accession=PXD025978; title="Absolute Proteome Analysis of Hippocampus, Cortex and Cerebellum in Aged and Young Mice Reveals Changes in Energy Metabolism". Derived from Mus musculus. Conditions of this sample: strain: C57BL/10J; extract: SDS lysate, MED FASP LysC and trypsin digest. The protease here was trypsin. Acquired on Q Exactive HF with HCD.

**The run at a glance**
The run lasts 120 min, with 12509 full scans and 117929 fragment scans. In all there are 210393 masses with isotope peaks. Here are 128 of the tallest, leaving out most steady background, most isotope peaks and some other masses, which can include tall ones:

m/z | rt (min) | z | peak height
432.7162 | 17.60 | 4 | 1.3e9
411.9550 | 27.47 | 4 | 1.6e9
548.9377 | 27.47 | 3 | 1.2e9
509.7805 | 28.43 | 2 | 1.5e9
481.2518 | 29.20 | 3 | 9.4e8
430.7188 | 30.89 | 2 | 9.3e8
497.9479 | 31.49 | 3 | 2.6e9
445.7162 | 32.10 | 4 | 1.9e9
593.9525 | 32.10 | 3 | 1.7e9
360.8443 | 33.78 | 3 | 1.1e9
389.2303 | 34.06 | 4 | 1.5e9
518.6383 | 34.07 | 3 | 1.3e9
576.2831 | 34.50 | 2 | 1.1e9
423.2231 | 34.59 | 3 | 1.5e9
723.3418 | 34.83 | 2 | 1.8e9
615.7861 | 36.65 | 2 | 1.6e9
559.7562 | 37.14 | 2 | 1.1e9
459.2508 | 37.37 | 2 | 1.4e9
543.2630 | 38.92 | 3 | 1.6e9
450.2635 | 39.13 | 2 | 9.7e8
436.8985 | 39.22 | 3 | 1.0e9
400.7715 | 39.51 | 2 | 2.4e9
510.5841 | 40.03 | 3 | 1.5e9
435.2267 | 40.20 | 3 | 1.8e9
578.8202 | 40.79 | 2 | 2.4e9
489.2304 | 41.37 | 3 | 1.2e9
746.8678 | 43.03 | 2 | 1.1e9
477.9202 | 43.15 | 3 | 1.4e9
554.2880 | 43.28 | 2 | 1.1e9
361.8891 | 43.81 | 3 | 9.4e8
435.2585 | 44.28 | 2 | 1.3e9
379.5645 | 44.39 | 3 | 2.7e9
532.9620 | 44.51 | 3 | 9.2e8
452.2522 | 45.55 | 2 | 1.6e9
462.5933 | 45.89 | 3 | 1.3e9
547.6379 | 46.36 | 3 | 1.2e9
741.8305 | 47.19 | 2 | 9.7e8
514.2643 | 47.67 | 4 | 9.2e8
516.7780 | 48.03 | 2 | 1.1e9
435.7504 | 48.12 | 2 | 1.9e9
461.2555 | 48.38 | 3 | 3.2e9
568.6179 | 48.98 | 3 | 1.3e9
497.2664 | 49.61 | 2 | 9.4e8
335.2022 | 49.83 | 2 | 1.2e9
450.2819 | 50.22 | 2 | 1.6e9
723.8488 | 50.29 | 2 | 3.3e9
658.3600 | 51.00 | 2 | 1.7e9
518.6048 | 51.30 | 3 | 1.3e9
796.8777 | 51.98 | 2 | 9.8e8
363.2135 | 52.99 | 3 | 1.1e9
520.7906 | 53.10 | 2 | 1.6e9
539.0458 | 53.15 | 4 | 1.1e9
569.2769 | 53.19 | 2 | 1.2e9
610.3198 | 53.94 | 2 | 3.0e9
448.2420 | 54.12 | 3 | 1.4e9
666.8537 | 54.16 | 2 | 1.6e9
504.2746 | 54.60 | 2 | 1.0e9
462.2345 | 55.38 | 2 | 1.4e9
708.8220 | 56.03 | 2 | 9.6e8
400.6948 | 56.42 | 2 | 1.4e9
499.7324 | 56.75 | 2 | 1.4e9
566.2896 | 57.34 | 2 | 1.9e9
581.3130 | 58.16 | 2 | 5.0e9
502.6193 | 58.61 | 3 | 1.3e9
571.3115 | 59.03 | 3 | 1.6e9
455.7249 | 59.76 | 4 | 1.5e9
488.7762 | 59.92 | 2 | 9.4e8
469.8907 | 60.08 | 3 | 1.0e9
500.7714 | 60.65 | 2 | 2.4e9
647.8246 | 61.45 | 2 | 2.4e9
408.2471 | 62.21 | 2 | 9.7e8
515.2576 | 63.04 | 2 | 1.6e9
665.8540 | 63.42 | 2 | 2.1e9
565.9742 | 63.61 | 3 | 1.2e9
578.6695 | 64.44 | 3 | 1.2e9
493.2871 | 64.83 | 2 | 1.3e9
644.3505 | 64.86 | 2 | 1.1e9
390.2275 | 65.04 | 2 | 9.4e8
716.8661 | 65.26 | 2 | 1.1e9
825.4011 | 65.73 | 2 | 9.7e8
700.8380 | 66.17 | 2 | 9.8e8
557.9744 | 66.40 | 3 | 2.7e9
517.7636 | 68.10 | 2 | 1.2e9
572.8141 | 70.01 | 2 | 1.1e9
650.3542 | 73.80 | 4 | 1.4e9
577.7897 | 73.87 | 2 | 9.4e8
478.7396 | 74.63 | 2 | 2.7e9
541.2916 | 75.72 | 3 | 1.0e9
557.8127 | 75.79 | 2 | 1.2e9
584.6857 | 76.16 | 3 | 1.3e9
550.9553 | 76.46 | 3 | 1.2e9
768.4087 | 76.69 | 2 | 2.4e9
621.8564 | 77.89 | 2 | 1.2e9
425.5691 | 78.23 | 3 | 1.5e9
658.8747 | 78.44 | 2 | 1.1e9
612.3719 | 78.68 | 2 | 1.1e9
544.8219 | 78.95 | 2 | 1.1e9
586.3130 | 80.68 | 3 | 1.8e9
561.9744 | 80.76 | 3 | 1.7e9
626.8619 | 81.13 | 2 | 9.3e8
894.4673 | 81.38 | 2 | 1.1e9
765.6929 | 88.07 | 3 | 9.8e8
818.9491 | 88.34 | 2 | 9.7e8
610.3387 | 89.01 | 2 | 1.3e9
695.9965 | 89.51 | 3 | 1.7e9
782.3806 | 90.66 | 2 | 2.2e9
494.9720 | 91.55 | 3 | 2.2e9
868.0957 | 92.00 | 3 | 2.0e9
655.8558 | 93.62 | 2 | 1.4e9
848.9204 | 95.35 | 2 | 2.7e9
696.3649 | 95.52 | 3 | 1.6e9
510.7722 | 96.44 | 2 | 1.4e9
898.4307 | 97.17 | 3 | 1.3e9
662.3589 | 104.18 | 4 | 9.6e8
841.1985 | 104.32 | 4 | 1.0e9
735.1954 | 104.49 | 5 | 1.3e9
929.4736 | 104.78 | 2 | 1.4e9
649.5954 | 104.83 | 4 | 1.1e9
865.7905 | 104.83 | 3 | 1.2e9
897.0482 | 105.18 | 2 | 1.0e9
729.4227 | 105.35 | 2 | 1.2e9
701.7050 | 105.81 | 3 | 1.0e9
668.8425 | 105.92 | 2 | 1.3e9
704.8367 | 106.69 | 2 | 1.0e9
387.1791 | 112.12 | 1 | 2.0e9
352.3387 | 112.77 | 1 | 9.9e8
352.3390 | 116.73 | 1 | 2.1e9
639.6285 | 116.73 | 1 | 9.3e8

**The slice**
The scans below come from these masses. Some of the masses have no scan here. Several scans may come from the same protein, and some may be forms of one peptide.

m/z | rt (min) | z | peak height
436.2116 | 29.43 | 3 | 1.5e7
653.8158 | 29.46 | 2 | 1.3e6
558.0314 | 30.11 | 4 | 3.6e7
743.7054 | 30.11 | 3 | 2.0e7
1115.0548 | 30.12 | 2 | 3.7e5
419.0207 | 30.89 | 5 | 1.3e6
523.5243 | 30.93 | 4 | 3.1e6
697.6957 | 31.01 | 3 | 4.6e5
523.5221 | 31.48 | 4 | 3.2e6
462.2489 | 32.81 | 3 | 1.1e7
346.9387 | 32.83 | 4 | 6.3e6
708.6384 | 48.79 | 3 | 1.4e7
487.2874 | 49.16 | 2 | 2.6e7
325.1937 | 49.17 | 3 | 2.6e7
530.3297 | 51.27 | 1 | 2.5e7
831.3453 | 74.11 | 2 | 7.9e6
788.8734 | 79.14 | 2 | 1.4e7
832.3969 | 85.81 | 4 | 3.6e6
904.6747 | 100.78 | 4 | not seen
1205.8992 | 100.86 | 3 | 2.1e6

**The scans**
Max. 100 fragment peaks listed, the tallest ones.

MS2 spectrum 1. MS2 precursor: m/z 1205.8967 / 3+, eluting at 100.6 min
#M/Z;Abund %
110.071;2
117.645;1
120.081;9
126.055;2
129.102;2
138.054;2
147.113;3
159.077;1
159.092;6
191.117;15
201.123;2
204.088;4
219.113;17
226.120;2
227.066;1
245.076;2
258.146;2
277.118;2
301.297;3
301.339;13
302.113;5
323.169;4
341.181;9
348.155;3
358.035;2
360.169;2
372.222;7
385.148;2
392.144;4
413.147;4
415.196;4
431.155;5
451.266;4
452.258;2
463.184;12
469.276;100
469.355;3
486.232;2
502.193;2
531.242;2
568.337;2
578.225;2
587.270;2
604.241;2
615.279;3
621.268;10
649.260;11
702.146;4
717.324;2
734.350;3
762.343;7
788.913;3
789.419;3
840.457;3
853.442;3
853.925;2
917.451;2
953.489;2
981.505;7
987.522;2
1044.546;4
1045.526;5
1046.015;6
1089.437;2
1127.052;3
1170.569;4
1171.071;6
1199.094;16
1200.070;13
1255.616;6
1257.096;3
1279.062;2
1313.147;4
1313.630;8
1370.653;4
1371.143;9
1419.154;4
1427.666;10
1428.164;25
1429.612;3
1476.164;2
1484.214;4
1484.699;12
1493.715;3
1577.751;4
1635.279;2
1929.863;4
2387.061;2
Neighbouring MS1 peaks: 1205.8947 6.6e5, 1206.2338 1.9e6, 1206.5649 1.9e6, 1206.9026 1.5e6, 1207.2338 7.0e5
Peak annotations: 147.11 -> y1, 372.22 -> y3, 469.28 -> y4, 568.34 -> y5, 840.46 -> y8, 987.52 -> y9, 1044.55 -> y10, 788.91 -> y14(2+), 853.44 -> y15(2+), 917.45 -> y16(2+), 981.51 -> y18(2+), 1045.53 -> y19(2+), 1127.05 -> y20(2+), 1170.57 -> y21(2+), 1199.09 -> y22(2+), 1255.62 -> y23(2+), 1313.15 -> y24(2+), 1370.65 -> y25(2+), 1427.67 -> y26(2+), 1484.21 -> y27(2+), 219.11 -> b2, 348.16 -> b3, 463.18 -> b4, 649.26 -> b5, 762.34 -> b6, 129.10 -> y1-18, 258.15 -> y2-17, 451.27 -> y4-18, 452.26 -> y4-17, 1419.15 -> y26-17(2+), 191.12 -> a2, 621.27 -> a5, 734.35 -> a6, 201.12 -> int. TV, 226.12 -> int. PQ, 227.07 -> int. ED-18, 245.08 -> int. ED, 277.12 -> int. FE, 302.11 -> int. DW, 323.17 -> int. PPQ, 392.14 -> int. FED, 413.15 -> int. EDW-18, 415.20 -> int. DWL, 431.16 -> int. EDW, 578.23 -> int. FEDW, 120.08 -> imm. F, 159.09 -> imm. W, 789.42 -> y14(2+)+i, 1171.07 -> y21(2+)+i, 1428.16 -> y26(2+)+i
Sequence: AFEDWLNDDLGSYQGAQENRYVGFGNTVPPQK
Match confidence: 99%
Also possible: -
Source protein: ADP-ribosylation factor GTPase-activating protein 1 (Arfgap1, Q9EPJ9)

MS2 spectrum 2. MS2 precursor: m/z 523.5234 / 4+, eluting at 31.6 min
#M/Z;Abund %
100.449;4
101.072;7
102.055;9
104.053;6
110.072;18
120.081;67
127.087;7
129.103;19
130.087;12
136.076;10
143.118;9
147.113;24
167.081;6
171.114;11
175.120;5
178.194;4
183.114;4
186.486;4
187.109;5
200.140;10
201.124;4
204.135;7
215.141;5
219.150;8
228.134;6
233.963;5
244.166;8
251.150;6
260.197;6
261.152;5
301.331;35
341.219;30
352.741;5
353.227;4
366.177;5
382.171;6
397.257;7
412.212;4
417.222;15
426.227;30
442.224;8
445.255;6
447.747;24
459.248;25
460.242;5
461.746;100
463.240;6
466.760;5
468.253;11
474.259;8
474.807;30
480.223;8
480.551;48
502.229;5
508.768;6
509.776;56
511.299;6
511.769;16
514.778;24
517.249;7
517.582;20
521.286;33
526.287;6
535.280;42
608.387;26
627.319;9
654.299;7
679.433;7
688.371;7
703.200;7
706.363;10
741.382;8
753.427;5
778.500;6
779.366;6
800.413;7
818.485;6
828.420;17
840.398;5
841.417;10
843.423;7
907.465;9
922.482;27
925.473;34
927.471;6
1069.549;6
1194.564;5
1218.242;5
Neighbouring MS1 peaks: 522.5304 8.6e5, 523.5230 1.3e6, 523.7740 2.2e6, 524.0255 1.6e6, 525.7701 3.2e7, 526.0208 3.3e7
Peak annotations: 147.11 -> y1, 260.20 -> y2, 397.26 -> y3, 741.38 -> y6, 828.42 -> y7, 925.47 -> y8, 463.24 -> y8(2+), 511.77 -> y9(2+), 228.13 -> b2, 261.15 -> b4(2+), 426.23 -> b8(2+), 922.48 -> b9, 461.75 -> b9(2+), 1069.55 -> b10, 535.28 -> b10(2+), 129.10 -> y1-18, 130.09 -> y1-17, 907.47 -> y8-18, 417.22 -> b8-18(2+), 200.14 -> a2, 187.11 -> int. VS, 251.15 -> int. HL, 101.07 -> imm. Q, 102.06 -> imm. E, 110.07 -> imm. H, 120.08 -> imm. F
Sequence: VQRHVSSGAFPPSTNEHLK
Match confidence: 99%
Also possible: -
Source protein: Glutaredoxin-3 (Glrx3, Q9CQM9)

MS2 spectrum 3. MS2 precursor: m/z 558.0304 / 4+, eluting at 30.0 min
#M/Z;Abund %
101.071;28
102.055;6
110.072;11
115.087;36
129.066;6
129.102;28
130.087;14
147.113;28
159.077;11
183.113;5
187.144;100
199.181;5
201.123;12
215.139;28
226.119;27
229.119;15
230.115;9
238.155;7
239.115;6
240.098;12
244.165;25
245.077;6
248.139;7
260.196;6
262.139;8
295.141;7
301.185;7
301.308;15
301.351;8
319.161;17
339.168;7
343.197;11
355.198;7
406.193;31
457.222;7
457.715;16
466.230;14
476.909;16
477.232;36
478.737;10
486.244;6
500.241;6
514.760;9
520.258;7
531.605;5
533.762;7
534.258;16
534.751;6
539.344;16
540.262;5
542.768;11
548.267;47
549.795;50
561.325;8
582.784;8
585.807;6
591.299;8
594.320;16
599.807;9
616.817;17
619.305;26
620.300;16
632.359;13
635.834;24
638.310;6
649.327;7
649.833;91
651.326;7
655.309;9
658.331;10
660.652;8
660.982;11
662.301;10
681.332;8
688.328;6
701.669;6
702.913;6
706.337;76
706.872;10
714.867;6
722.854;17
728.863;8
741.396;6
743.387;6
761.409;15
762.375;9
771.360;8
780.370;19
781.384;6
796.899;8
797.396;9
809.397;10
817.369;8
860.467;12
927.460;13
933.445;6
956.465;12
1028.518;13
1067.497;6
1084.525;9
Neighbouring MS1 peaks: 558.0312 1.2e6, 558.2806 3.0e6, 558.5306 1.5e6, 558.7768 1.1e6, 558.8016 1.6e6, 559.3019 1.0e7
Peak annotations: 147.11 -> y1, 262.14 -> y2, 319.16 -> y3, 406.19 -> y4, 477.23 -> y5, 548.27 -> y6, 619.31 -> y7, 706.34 -> y8, 466.23 -> y10(2+), 215.14 -> b2, 343.20 -> b3, 585.81 -> b11(2+), 649.83 -> b12(2+), 129.10 -> y1-18, 130.09 -> y1-17, 230.12 -> y5-18(2+), 688.33 -> y8-18, 817.37 -> y9-17, 457.22 -> y10-18(2+), 457.72 -> y10-17(2+), 796.90 -> b15-18(2+), 797.40 -> b15-17(2+), 187.14 -> a2, 159.08 -> int. AS, 226.12 -> int. QP, 101.07 -> imm. Q, 110.07 -> imm. H
Sequence: TLQFTAHRASGQPQSAAASGDK
Match confidence: 99%
Also possible: -
Source protein: ADP-ribosylation factor GTPase-activating protein 1 (Arfgap1, Q9EPJ9)

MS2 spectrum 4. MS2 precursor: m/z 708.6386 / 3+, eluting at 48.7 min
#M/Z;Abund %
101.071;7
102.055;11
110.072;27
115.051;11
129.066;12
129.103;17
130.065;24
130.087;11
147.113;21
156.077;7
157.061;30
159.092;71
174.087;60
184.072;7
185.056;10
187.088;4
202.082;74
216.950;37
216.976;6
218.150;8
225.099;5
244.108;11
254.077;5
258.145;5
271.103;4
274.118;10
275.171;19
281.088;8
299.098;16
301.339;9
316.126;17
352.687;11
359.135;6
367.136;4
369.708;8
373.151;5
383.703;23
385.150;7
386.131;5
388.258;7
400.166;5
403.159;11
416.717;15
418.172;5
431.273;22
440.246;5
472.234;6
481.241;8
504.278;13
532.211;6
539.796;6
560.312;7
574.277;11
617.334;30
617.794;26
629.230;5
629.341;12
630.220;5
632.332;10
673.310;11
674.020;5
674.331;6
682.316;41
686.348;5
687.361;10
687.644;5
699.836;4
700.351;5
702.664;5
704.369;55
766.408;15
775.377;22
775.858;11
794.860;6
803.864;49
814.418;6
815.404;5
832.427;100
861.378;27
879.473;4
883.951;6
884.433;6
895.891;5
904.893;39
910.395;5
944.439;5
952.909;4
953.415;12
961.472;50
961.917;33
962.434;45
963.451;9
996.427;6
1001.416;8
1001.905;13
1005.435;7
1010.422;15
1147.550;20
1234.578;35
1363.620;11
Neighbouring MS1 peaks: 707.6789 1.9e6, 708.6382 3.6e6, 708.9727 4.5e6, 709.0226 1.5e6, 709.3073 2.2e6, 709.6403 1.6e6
Peak annotations: 147.11 -> y1, 218.15 -> y2, 431.27 -> y4, 560.31 -> y5, 617.33 -> y6, 704.37 -> y7, 352.69 -> y7(2+), 832.43 -> y9, 416.72 -> y9(2+), 961.47 -> y10, 481.24 -> y10(2+), 1147.55 -> y11, 574.28 -> y11(2+), 1234.58 -> y12, 617.79 -> y12(2+), 1363.62 -> y13, 682.32 -> y13(2+), 803.86 -> y15(2+), 861.38 -> y16(2+), 904.89 -> y17(2+), 961.92 -> y18(2+), 1005.44 -> y19(2+), 202.08 -> b2, 316.13 -> b3, 403.16 -> b4, 129.10 -> y1-18, 130.09 -> y1-17, 814.42 -> y9-18, 815.40 -> y9-17, 944.44 -> y10-17, 472.23 -> y10-18(2+), 673.31 -> y13-18(2+), 794.86 -> y15-18(2+), 895.89 -> y17-18(2+), 952.91 -> y18-18(2+), 996.43 -> y19-18(2+), 184.07 -> b2-18, 185.06 -> b2-17, 299.10 -> b3-17, 385.15 -> b4-18, 386.13 -> b4-17, 174.09 -> a2, 101.07 -> int. GA-28, 129.07 -> int. GA, 244.11 -> int. GW, 274.12 -> int. SW, 359.14 -> int. DGW, 373.15 -> int. GWE, 102.06 -> imm. E, 159.09 -> imm. W
Sequence: NSNSDGWESWEGASGEGRAK
Match confidence: 99%
Also possible: -
Source protein: ADP-ribosylation factor GTPase-activating protein 1 (Arfgap1, Q9EPJ9)

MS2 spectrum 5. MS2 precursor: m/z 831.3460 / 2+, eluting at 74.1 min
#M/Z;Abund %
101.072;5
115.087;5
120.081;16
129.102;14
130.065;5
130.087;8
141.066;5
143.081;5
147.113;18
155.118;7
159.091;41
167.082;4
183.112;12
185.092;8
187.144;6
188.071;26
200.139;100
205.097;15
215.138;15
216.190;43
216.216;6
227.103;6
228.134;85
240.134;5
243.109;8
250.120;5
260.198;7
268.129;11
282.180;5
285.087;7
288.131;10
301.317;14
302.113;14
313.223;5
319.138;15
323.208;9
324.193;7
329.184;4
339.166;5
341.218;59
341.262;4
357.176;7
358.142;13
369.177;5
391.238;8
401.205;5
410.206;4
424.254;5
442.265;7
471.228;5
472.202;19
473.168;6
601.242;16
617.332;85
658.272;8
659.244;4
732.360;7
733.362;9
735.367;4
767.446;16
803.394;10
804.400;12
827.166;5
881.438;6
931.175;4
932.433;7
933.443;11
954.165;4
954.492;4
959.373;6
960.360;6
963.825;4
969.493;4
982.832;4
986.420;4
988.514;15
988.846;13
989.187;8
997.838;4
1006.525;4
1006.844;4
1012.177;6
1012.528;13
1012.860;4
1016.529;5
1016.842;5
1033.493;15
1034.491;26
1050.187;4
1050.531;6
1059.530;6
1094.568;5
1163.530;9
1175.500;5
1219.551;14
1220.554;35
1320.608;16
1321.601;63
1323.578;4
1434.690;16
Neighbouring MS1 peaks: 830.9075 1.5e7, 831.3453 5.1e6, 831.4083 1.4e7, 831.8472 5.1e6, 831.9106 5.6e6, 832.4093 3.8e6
Peak annotations: 205.10 -> y1, 319.14 -> y2, 143.08 -> b2, 240.13 -> b3, 986.42 -> b10, 302.11 -> y2-17, 659.24 -> y5-17, 410.21 -> b5-18, 115.09 -> a2, 101.07 -> imm. Q, 159.09 -> imm. W
Sequence: AAPSTADEGWDNQNW
Match confidence: 90%
Also possible: -
Source protein: ADP-ribosylation factor GTPase-activating protein 1 (Arfgap1, Q9EPJ9)
Probable co-eluting peptide: NLLTGETEADPEMIK (2+), giving 147.11 -> y1, 228.13 -> b2, 260.20 -> y2, 341.22 -> b3, 391.24 -> y3, 442.27 -> b4, 617.33 -> y5, 732.36 -> y6, 803.39 -> y7, 932.43 -> y8, 1033.49 -> y9, 1219.55 -> y11

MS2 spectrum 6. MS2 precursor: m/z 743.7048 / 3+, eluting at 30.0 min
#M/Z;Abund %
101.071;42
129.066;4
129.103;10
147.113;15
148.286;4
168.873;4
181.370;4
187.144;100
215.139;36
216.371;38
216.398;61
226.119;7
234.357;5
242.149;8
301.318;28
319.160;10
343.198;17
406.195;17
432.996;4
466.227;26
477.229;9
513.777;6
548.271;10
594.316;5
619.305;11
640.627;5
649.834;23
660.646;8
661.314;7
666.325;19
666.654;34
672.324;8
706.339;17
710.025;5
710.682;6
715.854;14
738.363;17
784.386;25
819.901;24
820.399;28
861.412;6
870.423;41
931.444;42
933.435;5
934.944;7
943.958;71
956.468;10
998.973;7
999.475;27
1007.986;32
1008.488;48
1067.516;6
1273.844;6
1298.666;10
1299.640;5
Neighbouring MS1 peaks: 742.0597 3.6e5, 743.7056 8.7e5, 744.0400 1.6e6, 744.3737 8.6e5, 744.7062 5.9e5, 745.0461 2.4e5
Same neutral mass as scan 3, at another charge and at about the same time. The peaks in common include scan 3's y1, y3, y4, y5, y6, y7, y8 and y10(2+).
Peak annotations: 147.11 -> y1, 319.16 -> y3, 406.20 -> y4, 477.23 -> y5, 548.27 -> y6, 619.31 -> y7, 706.34 -> y8, 931.44 -> y10, 466.23 -> y10(2+), 715.85 -> y15(2+), 784.39 -> y16(2+), 819.90 -> y17(2+), 870.42 -> y18(2+), 943.96 -> y19(2+), 1007.99 -> y20(2+), 672.32 -> y20(3+), 710.03 -> y21(3+), 215.14 -> b2, 343.20 -> b3, 513.78 -> b9(2+), 1298.67 -> b12, 649.83 -> b12(2+), 129.10 -> y1-18, 861.41 -> y18-18(2+), 934.94 -> y19-18(2+), 998.97 -> y20-18(2+), 999.48 -> y20-17(2+), 187.14 -> a2, 226.12 -> int. QP, 242.15 -> int. LQ, 101.07 -> imm. Q, 820.40 -> y17(2+)+i, 1008.49 -> y20(2+)+i
Sequence: TLQFTAHRASGQPQSAAASGDK
Match confidence: 99%
Also possible: -
Source protein: ADP-ribosylation factor GTPase-activating protein 1 (Arfgap1, Q9EPJ9)

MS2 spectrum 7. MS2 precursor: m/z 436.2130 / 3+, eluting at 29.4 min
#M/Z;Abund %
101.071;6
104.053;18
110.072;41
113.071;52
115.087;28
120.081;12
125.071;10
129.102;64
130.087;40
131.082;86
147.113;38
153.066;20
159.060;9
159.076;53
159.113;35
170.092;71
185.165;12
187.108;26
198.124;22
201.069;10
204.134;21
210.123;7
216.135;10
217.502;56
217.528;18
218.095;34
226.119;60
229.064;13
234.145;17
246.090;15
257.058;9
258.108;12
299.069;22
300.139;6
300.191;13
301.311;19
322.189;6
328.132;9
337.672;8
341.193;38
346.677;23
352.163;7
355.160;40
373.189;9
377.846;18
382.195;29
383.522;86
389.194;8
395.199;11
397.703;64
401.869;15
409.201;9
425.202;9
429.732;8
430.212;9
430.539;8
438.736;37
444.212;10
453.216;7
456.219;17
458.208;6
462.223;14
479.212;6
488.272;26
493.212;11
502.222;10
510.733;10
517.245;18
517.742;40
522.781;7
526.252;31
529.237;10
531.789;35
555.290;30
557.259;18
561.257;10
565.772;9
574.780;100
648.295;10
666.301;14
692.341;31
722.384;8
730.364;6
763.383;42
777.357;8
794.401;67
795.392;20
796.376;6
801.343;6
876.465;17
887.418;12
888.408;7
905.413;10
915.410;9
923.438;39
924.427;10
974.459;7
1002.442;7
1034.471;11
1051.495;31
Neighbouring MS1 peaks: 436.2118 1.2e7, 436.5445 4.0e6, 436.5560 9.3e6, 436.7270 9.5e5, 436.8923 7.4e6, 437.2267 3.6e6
Peak annotations: 147.11 -> y1, 234.15 -> y2, 794.40 -> y7, 397.70 -> y7(2+), 923.44 -> y8, 462.22 -> y8(2+), 1051.50 -> y9, 526.25 -> y9(2+), 574.78 -> y10(2+), 383.52 -> y10(3+), 159.08 -> b2, 129.10 -> y1-18, 130.09 -> y1-17, 216.14 -> y2-18, 453.22 -> y8-18(2+), 1034.47 -> y9-17, 517.25 -> y9-18(2+), 517.74 -> y9-17(2+), 565.77 -> y10-18(2+), 131.08 -> a2, 430.21 -> precursor-18(3+), 430.54 -> precursor-17(3+), 355.16 -> int. PQE, 561.26 -> int. PRCGF, 648.30 -> int. PRCGFS, 101.07 -> imm. Q, 120.08 -> imm. F
Sequence: GTPQEPRCGFSK
Match confidence: 99%
Also possible: -
Source protein: Glutaredoxin-3 (Glrx3, Q9CQM9)

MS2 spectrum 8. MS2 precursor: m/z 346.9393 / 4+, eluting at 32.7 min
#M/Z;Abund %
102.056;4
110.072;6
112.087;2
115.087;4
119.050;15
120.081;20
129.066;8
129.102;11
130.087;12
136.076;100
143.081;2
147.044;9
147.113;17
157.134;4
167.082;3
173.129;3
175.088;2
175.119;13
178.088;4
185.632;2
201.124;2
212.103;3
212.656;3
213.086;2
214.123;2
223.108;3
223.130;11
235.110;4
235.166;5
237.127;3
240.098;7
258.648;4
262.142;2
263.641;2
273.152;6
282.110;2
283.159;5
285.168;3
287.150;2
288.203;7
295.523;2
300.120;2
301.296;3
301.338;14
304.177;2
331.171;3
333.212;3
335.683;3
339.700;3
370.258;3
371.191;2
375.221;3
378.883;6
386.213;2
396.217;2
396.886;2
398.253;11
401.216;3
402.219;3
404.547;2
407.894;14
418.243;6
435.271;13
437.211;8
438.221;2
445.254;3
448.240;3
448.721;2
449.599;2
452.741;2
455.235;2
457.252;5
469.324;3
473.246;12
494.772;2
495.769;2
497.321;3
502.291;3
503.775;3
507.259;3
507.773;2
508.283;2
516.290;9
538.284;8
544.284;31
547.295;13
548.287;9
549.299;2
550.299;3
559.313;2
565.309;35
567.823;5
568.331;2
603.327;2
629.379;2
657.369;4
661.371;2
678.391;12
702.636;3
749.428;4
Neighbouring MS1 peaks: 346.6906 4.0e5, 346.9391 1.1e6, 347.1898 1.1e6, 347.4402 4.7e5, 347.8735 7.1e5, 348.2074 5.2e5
Peak annotations: 147.11 -> y1, 262.14 -> y2, 418.24 -> y3, 565.31 -> y4, 283.16 -> y4(2+), 678.39 -> y5, 339.70 -> y5(2+), 749.43 -> y6, 375.22 -> y6(2+), 567.82 -> y10(2+), 378.88 -> y10(3+), 407.89 -> y11(3+), 129.10 -> y1-18, 130.09 -> y1-17, 401.22 -> y3-17, 547.30 -> y4-18, 548.29 -> y4-17, 661.37 -> y5-17, 402.22 -> y7-17(2+), 559.31 -> y10-17(2+), 223.11 -> a2, 115.09 -> int. AA-28, 143.08 -> int. AA, 304.18 -> int. FR, 331.17 -> int. SSR, 386.21 -> int. SRAA, 112.09 -> imm. R-17, 120.08 -> imm. F, 136.08 -> imm. Y
Sequence: YSSRAAALFRDK
Match confidence: 99%
Also possible: -
Source protein: ADP-ribosylation factor GTPase-activating protein 1 (Arfgap1, Q9EPJ9)

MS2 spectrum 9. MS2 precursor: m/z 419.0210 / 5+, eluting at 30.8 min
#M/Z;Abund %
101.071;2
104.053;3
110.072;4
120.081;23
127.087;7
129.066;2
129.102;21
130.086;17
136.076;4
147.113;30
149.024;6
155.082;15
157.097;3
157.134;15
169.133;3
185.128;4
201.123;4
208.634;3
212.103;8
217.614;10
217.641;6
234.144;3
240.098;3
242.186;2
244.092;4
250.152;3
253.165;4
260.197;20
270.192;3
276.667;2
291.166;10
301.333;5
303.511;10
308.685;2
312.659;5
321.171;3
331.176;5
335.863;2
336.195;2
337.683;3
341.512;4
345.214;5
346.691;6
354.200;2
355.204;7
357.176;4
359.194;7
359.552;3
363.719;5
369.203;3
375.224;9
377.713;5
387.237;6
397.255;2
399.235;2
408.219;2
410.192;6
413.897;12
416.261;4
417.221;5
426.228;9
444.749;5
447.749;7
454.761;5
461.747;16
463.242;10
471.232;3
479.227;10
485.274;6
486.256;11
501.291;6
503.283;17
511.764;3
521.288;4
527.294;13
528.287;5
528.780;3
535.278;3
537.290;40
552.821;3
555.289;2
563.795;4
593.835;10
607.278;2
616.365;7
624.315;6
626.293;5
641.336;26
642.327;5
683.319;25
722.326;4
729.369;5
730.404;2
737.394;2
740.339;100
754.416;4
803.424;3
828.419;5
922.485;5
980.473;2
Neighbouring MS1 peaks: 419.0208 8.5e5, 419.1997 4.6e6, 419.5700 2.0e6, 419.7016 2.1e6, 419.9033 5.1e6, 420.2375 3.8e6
Same neutral mass as scan 2, at another charge. The peaks in common include scan 2's b9(2+), b10(2+), y1, y2, y3, y7, y8(2+) and y9(2+).
Peak annotations: 147.11 -> y1, 260.20 -> y2, 397.26 -> y3, 828.42 -> y7, 463.24 -> y8(2+), 511.76 -> y9(2+), 341.51 -> y9(3+), 521.29 -> b4, 354.20 -> b6(2+), 426.23 -> b8(2+), 922.49 -> b9, 461.75 -> b9(2+), 535.28 -> b10(2+), 129.10 -> y1-18, 130.09 -> y1-17, 242.19 -> y2-18, 503.28 -> b4-18, 417.22 -> b8-18(2+), 101.07 -> imm. Q, 110.07 -> imm. H, 120.08 -> imm. F
Sequence: VQRHVSSGAFPPSTNEHLK
Match confidence: 99%
Also possible: -
Source protein: Glutaredoxin-3 (Glrx3, Q9CQM9)
Probable co-eluting peptide: IREQNLQDIK (3+), giving 270.19 -> b2, 375.22 -> y3, 399.24 -> b3, 527.29 -> b4, 616.37 -> y5, 641.34 -> b5, 730.40 -> y6, 754.42 -> b6

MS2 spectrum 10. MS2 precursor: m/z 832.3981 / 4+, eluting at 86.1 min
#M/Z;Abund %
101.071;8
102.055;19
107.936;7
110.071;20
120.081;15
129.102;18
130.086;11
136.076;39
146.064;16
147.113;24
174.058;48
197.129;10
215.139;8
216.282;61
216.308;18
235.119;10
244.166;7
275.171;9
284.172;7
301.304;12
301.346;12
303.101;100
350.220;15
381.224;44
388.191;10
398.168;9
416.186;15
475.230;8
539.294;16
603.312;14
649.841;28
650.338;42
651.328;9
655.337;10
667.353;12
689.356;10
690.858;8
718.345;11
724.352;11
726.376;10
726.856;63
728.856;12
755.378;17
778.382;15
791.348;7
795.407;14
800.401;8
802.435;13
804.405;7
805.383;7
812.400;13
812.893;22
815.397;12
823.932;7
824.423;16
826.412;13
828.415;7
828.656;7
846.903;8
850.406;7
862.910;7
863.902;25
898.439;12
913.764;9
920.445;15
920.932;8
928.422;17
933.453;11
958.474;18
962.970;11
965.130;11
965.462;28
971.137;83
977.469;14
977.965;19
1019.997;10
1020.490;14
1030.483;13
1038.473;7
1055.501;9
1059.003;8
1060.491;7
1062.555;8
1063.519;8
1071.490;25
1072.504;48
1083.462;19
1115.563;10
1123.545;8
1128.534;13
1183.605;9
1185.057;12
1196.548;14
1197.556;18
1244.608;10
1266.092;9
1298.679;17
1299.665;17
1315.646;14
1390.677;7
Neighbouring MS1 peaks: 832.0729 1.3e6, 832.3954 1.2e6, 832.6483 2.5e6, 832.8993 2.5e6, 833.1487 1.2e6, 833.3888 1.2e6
Peak annotations: 147.11 -> y1, 284.17 -> y2, 381.22 -> y3, 539.29 -> y5, 667.35 -> y6, 795.41 -> y7, 958.47 -> y8, 1072.50 -> y9, 971.14 -> y27(3+), 174.06 -> b1, 303.10 -> b2, 416.19 -> b3, 898.44 -> b17(2+), 962.97 -> b18(2+), 1020.00 -> b19(2+), 1071.49 -> b20(2+), 1185.06 -> b22(2+), 129.10 -> y1-18, 130.09 -> y1-17, 778.38 -> y7-17, 1055.50 -> y9-17, 146.06 -> a1, 388.19 -> a3, 235.12 -> int. PH, 101.07 -> imm. Q, 102.06 -> imm. E, 110.07 -> imm. H, 136.08 -> imm. Y, 1020.49 -> b19(2+)+i
Sequence: (+42.01)-MEIPPTHYAASRAASVAENCINYQQGTPHK
Match confidence: 99%
Also possible: -
Source protein: Latexin (Lxn, P70202)

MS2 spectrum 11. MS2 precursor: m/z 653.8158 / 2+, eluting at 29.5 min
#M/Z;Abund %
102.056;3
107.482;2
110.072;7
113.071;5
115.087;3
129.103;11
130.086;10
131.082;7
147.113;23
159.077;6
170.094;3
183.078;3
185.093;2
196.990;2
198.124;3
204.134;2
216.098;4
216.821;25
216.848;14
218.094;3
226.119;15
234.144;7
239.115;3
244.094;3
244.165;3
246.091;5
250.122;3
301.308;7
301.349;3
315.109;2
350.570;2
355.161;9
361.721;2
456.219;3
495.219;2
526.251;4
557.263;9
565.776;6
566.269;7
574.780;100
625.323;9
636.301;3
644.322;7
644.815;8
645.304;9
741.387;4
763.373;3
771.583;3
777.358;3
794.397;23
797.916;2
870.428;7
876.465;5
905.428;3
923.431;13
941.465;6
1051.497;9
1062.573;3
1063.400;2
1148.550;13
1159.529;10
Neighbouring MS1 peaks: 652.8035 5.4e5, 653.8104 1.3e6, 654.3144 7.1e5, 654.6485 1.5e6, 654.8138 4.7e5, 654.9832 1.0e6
The same neutral mass as scan 7, at another charge and at about the same time. Recurring here: that scan's b2, y1, y2, y7, y8, y9, y9(2+) and y10(2+).
Peak annotations: 147.11 -> y1, 234.14 -> y2, 794.40 -> y7, 923.43 -> y8, 1051.50 -> y9, 526.25 -> y9(2+), 1148.55 -> y10, 574.78 -> y10(2+), 159.08 -> b2, 129.10 -> y1-18, 130.09 -> y1-17, 905.43 -> y8-18, 565.78 -> y10-18(2+), 566.27 -> y10-17(2+), 495.22 -> b5-18, 131.08 -> a2, 645.30 -> precursor-17(2+), 198.12 -> int. PQ-28, 226.12 -> int. PQ, 355.16 -> int. PQE, 102.06 -> imm. E
Sequence: GTPQEPRCGFSK
Match confidence: 99%
Also possible: -
Source protein: Glutaredoxin-3 (Glrx3, Q9CQM9)

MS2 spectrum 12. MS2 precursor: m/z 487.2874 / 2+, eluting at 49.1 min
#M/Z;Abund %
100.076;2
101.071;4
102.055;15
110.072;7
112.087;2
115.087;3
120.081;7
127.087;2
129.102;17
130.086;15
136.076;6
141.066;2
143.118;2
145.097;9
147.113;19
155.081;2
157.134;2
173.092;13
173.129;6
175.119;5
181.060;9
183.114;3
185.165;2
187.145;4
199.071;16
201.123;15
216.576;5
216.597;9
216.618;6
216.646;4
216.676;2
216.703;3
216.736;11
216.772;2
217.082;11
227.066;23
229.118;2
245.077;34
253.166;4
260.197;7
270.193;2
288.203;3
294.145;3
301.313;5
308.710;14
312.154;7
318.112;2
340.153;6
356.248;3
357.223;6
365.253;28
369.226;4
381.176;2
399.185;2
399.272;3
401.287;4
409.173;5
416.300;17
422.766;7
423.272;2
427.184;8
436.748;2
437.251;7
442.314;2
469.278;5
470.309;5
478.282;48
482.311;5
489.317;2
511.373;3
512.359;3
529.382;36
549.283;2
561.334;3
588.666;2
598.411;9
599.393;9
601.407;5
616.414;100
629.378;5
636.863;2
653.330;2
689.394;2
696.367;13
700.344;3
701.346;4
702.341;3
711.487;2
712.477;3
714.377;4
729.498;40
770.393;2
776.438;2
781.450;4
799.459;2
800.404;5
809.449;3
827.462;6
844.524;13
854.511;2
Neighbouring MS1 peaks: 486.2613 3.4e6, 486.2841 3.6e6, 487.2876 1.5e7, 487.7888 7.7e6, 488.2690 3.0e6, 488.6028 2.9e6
Peak annotations: 147.11 -> y1, 260.20 -> y2, 416.30 -> y3, 529.38 -> y4, 616.41 -> y5, 308.71 -> y5(2+), 729.50 -> y6, 365.25 -> y6(2+), 844.52 -> y7, 422.77 -> y7(2+), 245.08 -> b2, 714.38 -> b6, 827.46 -> b7, 129.10 -> y1-18, 130.09 -> y1-17, 399.27 -> y3-17, 511.37 -> y4-18, 512.36 -> y4-17, 599.39 -> y5-17, 711.49 -> y6-18, 712.48 -> y6-17, 356.25 -> y6-18(2+), 227.07 -> b2-18, 340.15 -> b3-18, 427.18 -> b4-18, 696.37 -> b6-18, 809.45 -> b7-18, 102.06 -> a1, 217.08 -> a2, 478.28 -> precursor-18(2+), 173.13 -> int. LS-28, 183.11 -> int. LS-18, 201.12 -> int. LS, 229.12 -> int. DL, 270.19 -> int. LR, 357.22 -> int. SLR, 470.31 -> int. LSLR, 112.09 -> imm. R-17
Sequence: EDLSLRLK
Match confidence: 99%
Also possible: -
Source protein: Glutaredoxin-3 (Glrx3, Q9CQM9)

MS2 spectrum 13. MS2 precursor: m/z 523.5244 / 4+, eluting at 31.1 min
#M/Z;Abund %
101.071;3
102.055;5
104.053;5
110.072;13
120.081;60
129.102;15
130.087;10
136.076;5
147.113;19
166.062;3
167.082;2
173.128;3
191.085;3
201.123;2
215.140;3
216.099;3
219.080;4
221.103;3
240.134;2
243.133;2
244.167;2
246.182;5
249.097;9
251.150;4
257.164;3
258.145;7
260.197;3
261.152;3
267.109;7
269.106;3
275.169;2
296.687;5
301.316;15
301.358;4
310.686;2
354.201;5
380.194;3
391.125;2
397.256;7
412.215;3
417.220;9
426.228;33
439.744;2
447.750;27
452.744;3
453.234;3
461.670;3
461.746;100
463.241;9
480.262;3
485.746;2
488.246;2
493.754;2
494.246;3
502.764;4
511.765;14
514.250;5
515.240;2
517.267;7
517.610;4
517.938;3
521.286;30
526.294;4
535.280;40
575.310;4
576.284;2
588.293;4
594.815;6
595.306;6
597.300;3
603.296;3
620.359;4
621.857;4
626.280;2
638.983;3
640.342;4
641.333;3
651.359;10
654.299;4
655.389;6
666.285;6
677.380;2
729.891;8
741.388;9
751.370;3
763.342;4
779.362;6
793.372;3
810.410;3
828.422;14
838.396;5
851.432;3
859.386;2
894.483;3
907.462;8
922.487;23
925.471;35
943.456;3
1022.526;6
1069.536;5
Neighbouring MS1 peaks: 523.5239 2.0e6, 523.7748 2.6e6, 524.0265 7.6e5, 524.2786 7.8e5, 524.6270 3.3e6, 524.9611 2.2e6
The same neutral mass as scan 9, in a different charge state and at about the same time. Shared peaks include scan 9's b9(2+), b10(2+), y1, y2, y3, y7, y8(2+) and y9(2+).
Peak annotations: 147.11 -> y1, 260.20 -> y2, 397.26 -> y3, 526.29 -> y4, 640.34 -> y5, 741.39 -> y6, 828.42 -> y7, 925.47 -> y8, 463.24 -> y8(2+), 1022.53 -> y9, 511.77 -> y9(2+), 521.29 -> b4, 261.15 -> b4(2+), 620.36 -> b5, 310.69 -> b5(2+), 354.20 -> b6(2+), 426.23 -> b8(2+), 922.49 -> b9, 461.75 -> b9(2+), 535.28 -> b10(2+), 129.10 -> y1-18, 130.09 -> y1-17, 810.41 -> y7-18, 907.46 -> y8-18, 502.76 -> y9-18(2+), 417.22 -> b8-18(2+), 452.74 -> b9-18(2+), 453.23 -> b9-17(2+), 216.10 -> int. TN, 249.10 -> int. EH-18, 251.15 -> int. HL, 267.11 -> int. EH, 380.19 -> int. EHL, 626.28 -> int. PPSTNE, 666.29 -> int. PSTNEH, 101.07 -> imm. Q, 102.06 -> imm. E, 110.07 -> imm. H, 120.08 -> imm. F
Sequence: VQRHVSSGAFPPSTNEHLK
Match confidence: 99%
Also possible: -
Source protein: Glutaredoxin-3 (Glrx3, Q9CQM9)

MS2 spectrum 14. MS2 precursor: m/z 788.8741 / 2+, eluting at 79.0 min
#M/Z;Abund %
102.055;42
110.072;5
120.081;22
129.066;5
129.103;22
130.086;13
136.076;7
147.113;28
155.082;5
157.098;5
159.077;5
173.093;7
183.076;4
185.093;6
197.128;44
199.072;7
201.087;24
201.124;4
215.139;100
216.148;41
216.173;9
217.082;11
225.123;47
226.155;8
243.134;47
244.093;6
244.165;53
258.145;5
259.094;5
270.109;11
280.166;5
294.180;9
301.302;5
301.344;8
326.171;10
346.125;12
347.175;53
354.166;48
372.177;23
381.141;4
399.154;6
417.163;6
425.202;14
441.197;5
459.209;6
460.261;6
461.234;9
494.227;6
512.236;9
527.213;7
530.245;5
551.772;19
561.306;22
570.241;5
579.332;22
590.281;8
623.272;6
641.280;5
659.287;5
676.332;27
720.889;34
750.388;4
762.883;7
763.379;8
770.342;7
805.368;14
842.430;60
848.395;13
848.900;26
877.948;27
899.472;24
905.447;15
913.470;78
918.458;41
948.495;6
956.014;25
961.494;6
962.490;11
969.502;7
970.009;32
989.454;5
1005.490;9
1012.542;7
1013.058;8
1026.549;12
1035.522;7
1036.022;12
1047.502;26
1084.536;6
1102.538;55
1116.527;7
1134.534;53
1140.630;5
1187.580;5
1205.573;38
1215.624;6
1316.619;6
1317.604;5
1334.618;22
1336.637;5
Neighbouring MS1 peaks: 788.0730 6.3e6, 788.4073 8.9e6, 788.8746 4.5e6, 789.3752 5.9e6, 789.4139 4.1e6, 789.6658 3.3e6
Peak annotations: 147.11 -> y1, 244.17 -> y2, 347.18 -> y3, 460.26 -> y4, 561.31 -> y5, 676.33 -> y6, 918.46 -> y8, 1047.50 -> y9, 1134.53 -> y10, 1205.57 -> y11, 1334.62 -> y12, 243.13 -> b2, 372.18 -> b3, 530.25 -> b5, 659.29 -> b6, 129.10 -> y1-18, 130.09 -> y1-17, 226.16 -> y2-18, 1116.53 -> y10-18, 225.12 -> b2-18, 354.17 -> b3-18, 425.20 -> b4-18, 512.24 -> b5-18, 641.28 -> b6-18, 102.06 -> a1, 215.14 -> a2, 159.08 -> int. AS, 173.09 -> int. EA-28, 183.08 -> int. EA-18, 199.07 -> int. SE-18, 201.09 -> int. EA, 217.08 -> int. SE, 259.09 -> int. EE, 346.13 -> int. SEE, 417.16 -> int. EASE, 459.21 -> int. SEEL
Sequence: ELEASEELDTICPK
Match confidence: 98%
Also possible: -
Source protein: Glutaredoxin-3 (Glrx3, Q9CQM9)

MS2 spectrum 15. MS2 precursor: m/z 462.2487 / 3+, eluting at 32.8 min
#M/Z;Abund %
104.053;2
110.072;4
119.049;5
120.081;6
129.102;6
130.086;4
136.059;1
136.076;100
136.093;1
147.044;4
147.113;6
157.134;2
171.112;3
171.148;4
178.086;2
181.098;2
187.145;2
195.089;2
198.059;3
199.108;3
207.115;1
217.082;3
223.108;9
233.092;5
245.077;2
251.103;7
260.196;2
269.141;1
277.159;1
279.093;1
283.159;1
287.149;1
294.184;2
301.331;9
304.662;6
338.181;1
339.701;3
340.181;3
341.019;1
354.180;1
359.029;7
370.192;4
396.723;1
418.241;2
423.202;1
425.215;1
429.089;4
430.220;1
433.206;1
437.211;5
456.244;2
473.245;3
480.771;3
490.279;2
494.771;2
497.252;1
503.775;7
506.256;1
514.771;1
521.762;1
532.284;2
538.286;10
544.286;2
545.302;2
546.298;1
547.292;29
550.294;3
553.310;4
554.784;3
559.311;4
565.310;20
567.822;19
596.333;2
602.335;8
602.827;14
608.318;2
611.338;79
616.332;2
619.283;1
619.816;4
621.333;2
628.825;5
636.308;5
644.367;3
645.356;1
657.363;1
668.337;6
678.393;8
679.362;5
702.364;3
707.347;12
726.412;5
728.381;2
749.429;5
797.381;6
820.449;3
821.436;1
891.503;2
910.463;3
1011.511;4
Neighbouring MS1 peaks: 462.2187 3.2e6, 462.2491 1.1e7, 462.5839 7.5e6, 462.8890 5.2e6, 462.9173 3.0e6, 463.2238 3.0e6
The same neutral mass as scan 8, in a different charge state and at about the same time. Shared peaks include scan 8's y1, y3, y4, y4(2+), y5, y5(2+), y6 and y10(2+).
Peak annotations: 147.11 -> y1, 418.24 -> y3, 565.31 -> y4, 283.16 -> y4(2+), 678.39 -> y5, 339.70 -> y5(2+), 749.43 -> y6, 891.50 -> y8, 567.82 -> y10(2+), 611.34 -> y11(2+), 251.10 -> b2, 636.31 -> b6, 707.35 -> b7, 354.18 -> b7(2+), 619.82 -> b11(2+), 129.10 -> y1-18, 130.09 -> y1-17, 547.29 -> y4-18, 559.31 -> y10-17(2+), 602.34 -> y11-18(2+), 602.83 -> y11-17(2+), 233.09 -> b2-18, 619.28 -> b6-17, 223.11 -> a2, 608.32 -> a6, 456.24 -> precursor-18(3+), 532.28 -> int. LFRD, 120.08 -> imm. F, 136.08 -> imm. Y
Sequence: YSSRAAALFRDK
Match confidence: 99%
Also possible: -
Source protein: ADP-ribosylation factor GTPase-activating protein 1 (Arfgap1, Q9EPJ9)
Probable co-eluting peptide: YDPTIEDSYRK (3+), giving 553.31 -> y4, 668.34 -> y5, 797.38 -> y6, 910.46 -> y7, 1011.51 -> y8

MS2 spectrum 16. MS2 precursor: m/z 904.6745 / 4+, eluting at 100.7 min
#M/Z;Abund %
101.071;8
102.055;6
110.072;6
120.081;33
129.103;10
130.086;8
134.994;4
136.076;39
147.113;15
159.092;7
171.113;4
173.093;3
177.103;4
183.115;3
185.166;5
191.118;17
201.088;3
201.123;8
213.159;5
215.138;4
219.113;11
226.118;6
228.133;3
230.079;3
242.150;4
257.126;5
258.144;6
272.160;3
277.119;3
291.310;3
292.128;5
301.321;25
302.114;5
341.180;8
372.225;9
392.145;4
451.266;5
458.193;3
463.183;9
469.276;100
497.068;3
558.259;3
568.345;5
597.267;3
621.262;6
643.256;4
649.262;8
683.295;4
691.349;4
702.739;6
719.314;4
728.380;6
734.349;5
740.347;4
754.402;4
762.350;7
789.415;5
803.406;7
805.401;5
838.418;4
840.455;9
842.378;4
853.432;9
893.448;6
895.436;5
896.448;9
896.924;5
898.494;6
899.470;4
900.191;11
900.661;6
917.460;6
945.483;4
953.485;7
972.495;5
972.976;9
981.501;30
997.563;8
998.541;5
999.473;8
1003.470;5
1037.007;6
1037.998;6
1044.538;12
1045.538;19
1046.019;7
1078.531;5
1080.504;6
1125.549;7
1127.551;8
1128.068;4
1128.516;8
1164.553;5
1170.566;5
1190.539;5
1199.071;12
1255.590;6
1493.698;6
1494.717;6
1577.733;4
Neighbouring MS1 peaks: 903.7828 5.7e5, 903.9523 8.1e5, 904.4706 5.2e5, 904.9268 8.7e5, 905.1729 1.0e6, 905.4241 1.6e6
The same neutral mass as scan 1, at another charge and at about the same time. Recurring here: that scan's y8, y10, y15(2+), y16(2+), y18(2+), y19(2+), y21(2+) and y22(2+).
Peak annotations: 147.11 -> y1, 372.23 -> y3, 469.28 -> y4, 568.35 -> y5, 840.46 -> y8, 1044.54 -> y10, 853.43 -> y15(2+), 917.46 -> y16(2+), 981.50 -> y18(2+), 1045.54 -> y19(2+), 1170.57 -> y21(2+), 1199.07 -> y22(2+), 219.11 -> b2, 463.18 -> b4, 649.26 -> b5, 762.35 -> b6, 129.10 -> y1-18, 130.09 -> y1-17, 258.14 -> y2-17, 451.27 -> y4-18, 972.50 -> y18-18(2+), 972.98 -> y18-17(2+), 1037.01 -> y19-17(2+), 191.12 -> a2, 621.26 -> a5, 734.35 -> a6, 171.11 -> int. LG, 183.12 -> int. TV-18, 201.12 -> int. TV, 226.12 -> int. PQ, 228.13 -> int. LN, 230.08 -> int. ND, 257.13 -> int. QGA, 277.12 -> int. FE, 292.13 -> int. YQ, 302.11 -> int. DW, 392.15 -> int. FED, 101.07 -> imm. Q, 102.06 -> imm. E, 120.08 -> imm. F, 136.08 -> imm. Y, 159.09 -> imm. W
Sequence: AFEDWLNDDLGSYQGAQENRYVGFGNTVPPQK
Match confidence: 99%
Also possible: -
Source protein: ADP-ribosylation factor GTPase-activating protein 1 (Arfgap1, Q9EPJ9)

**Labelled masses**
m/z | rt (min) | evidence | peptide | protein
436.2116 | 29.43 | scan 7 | GTPQEPRCGFSK | Glrx3
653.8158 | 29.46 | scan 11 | GTPQEPRCGFSK | Glrx3
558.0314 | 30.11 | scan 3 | TLQFTAHRASGQPQSAAASGDK | Arfgap1
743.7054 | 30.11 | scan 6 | TLQFTAHRASGQPQSAAASGDK | Arfgap1
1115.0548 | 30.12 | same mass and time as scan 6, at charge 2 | TLQFTAHRASGQPQSAAASGDK | Arfgap1
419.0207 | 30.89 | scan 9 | VQRHVSSGAFPPSTNEHLK | Glrx3
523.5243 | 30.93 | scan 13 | VQRHVSSGAFPPSTNEHLK | Glrx3
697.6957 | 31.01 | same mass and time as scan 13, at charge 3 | VQRHVSSGAFPPSTNEHLK | Glrx3
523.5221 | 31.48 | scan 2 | VQRHVSSGAFPPSTNEHLK | Glrx3
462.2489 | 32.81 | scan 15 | YSSRAAALFRDK | Arfgap1
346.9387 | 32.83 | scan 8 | YSSRAAALFRDK | Arfgap1
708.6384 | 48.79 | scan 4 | NSNSDGWESWEGASGEGRAK | Arfgap1
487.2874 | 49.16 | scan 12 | EDLSLRLK | Glrx3
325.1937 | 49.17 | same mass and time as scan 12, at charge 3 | EDLSLRLK | Glrx3
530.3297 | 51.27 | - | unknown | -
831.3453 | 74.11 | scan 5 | AAPSTADEGWDNQNW | Arfgap1
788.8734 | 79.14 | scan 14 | ELEASEELDTICPK | Glrx3
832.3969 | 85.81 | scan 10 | (+42.01)-MEIPPTHYAASRAASVAENCINYQQGTPHK | Lxn
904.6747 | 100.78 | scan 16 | AFEDWLNDDLGSYQGAQENRYVGFGNTVPPQK | Arfgap1
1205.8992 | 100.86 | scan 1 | AFEDWLNDDLGSYQGAQENRYVGFGNTVPPQK | Arfgap1

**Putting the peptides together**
- Scans 1, 3, 4, 5, 6, 8, 15 and 16: 5 peptides of ADP-ribosylation factor GTPase-activating protein 1 (Arfgap1, Q9EPJ9). These scans cover residues 103-114, 141-194, 376-395 and 400-414 of its 414 residues.
- Scans 2, 7, 9, 11, 12, 13 and 14: 4 peptides of Glutaredoxin-3 (Glrx3, Q9CQM9). These scans cover residues 114-140, 154-165 and 220-233 of its 337 residues.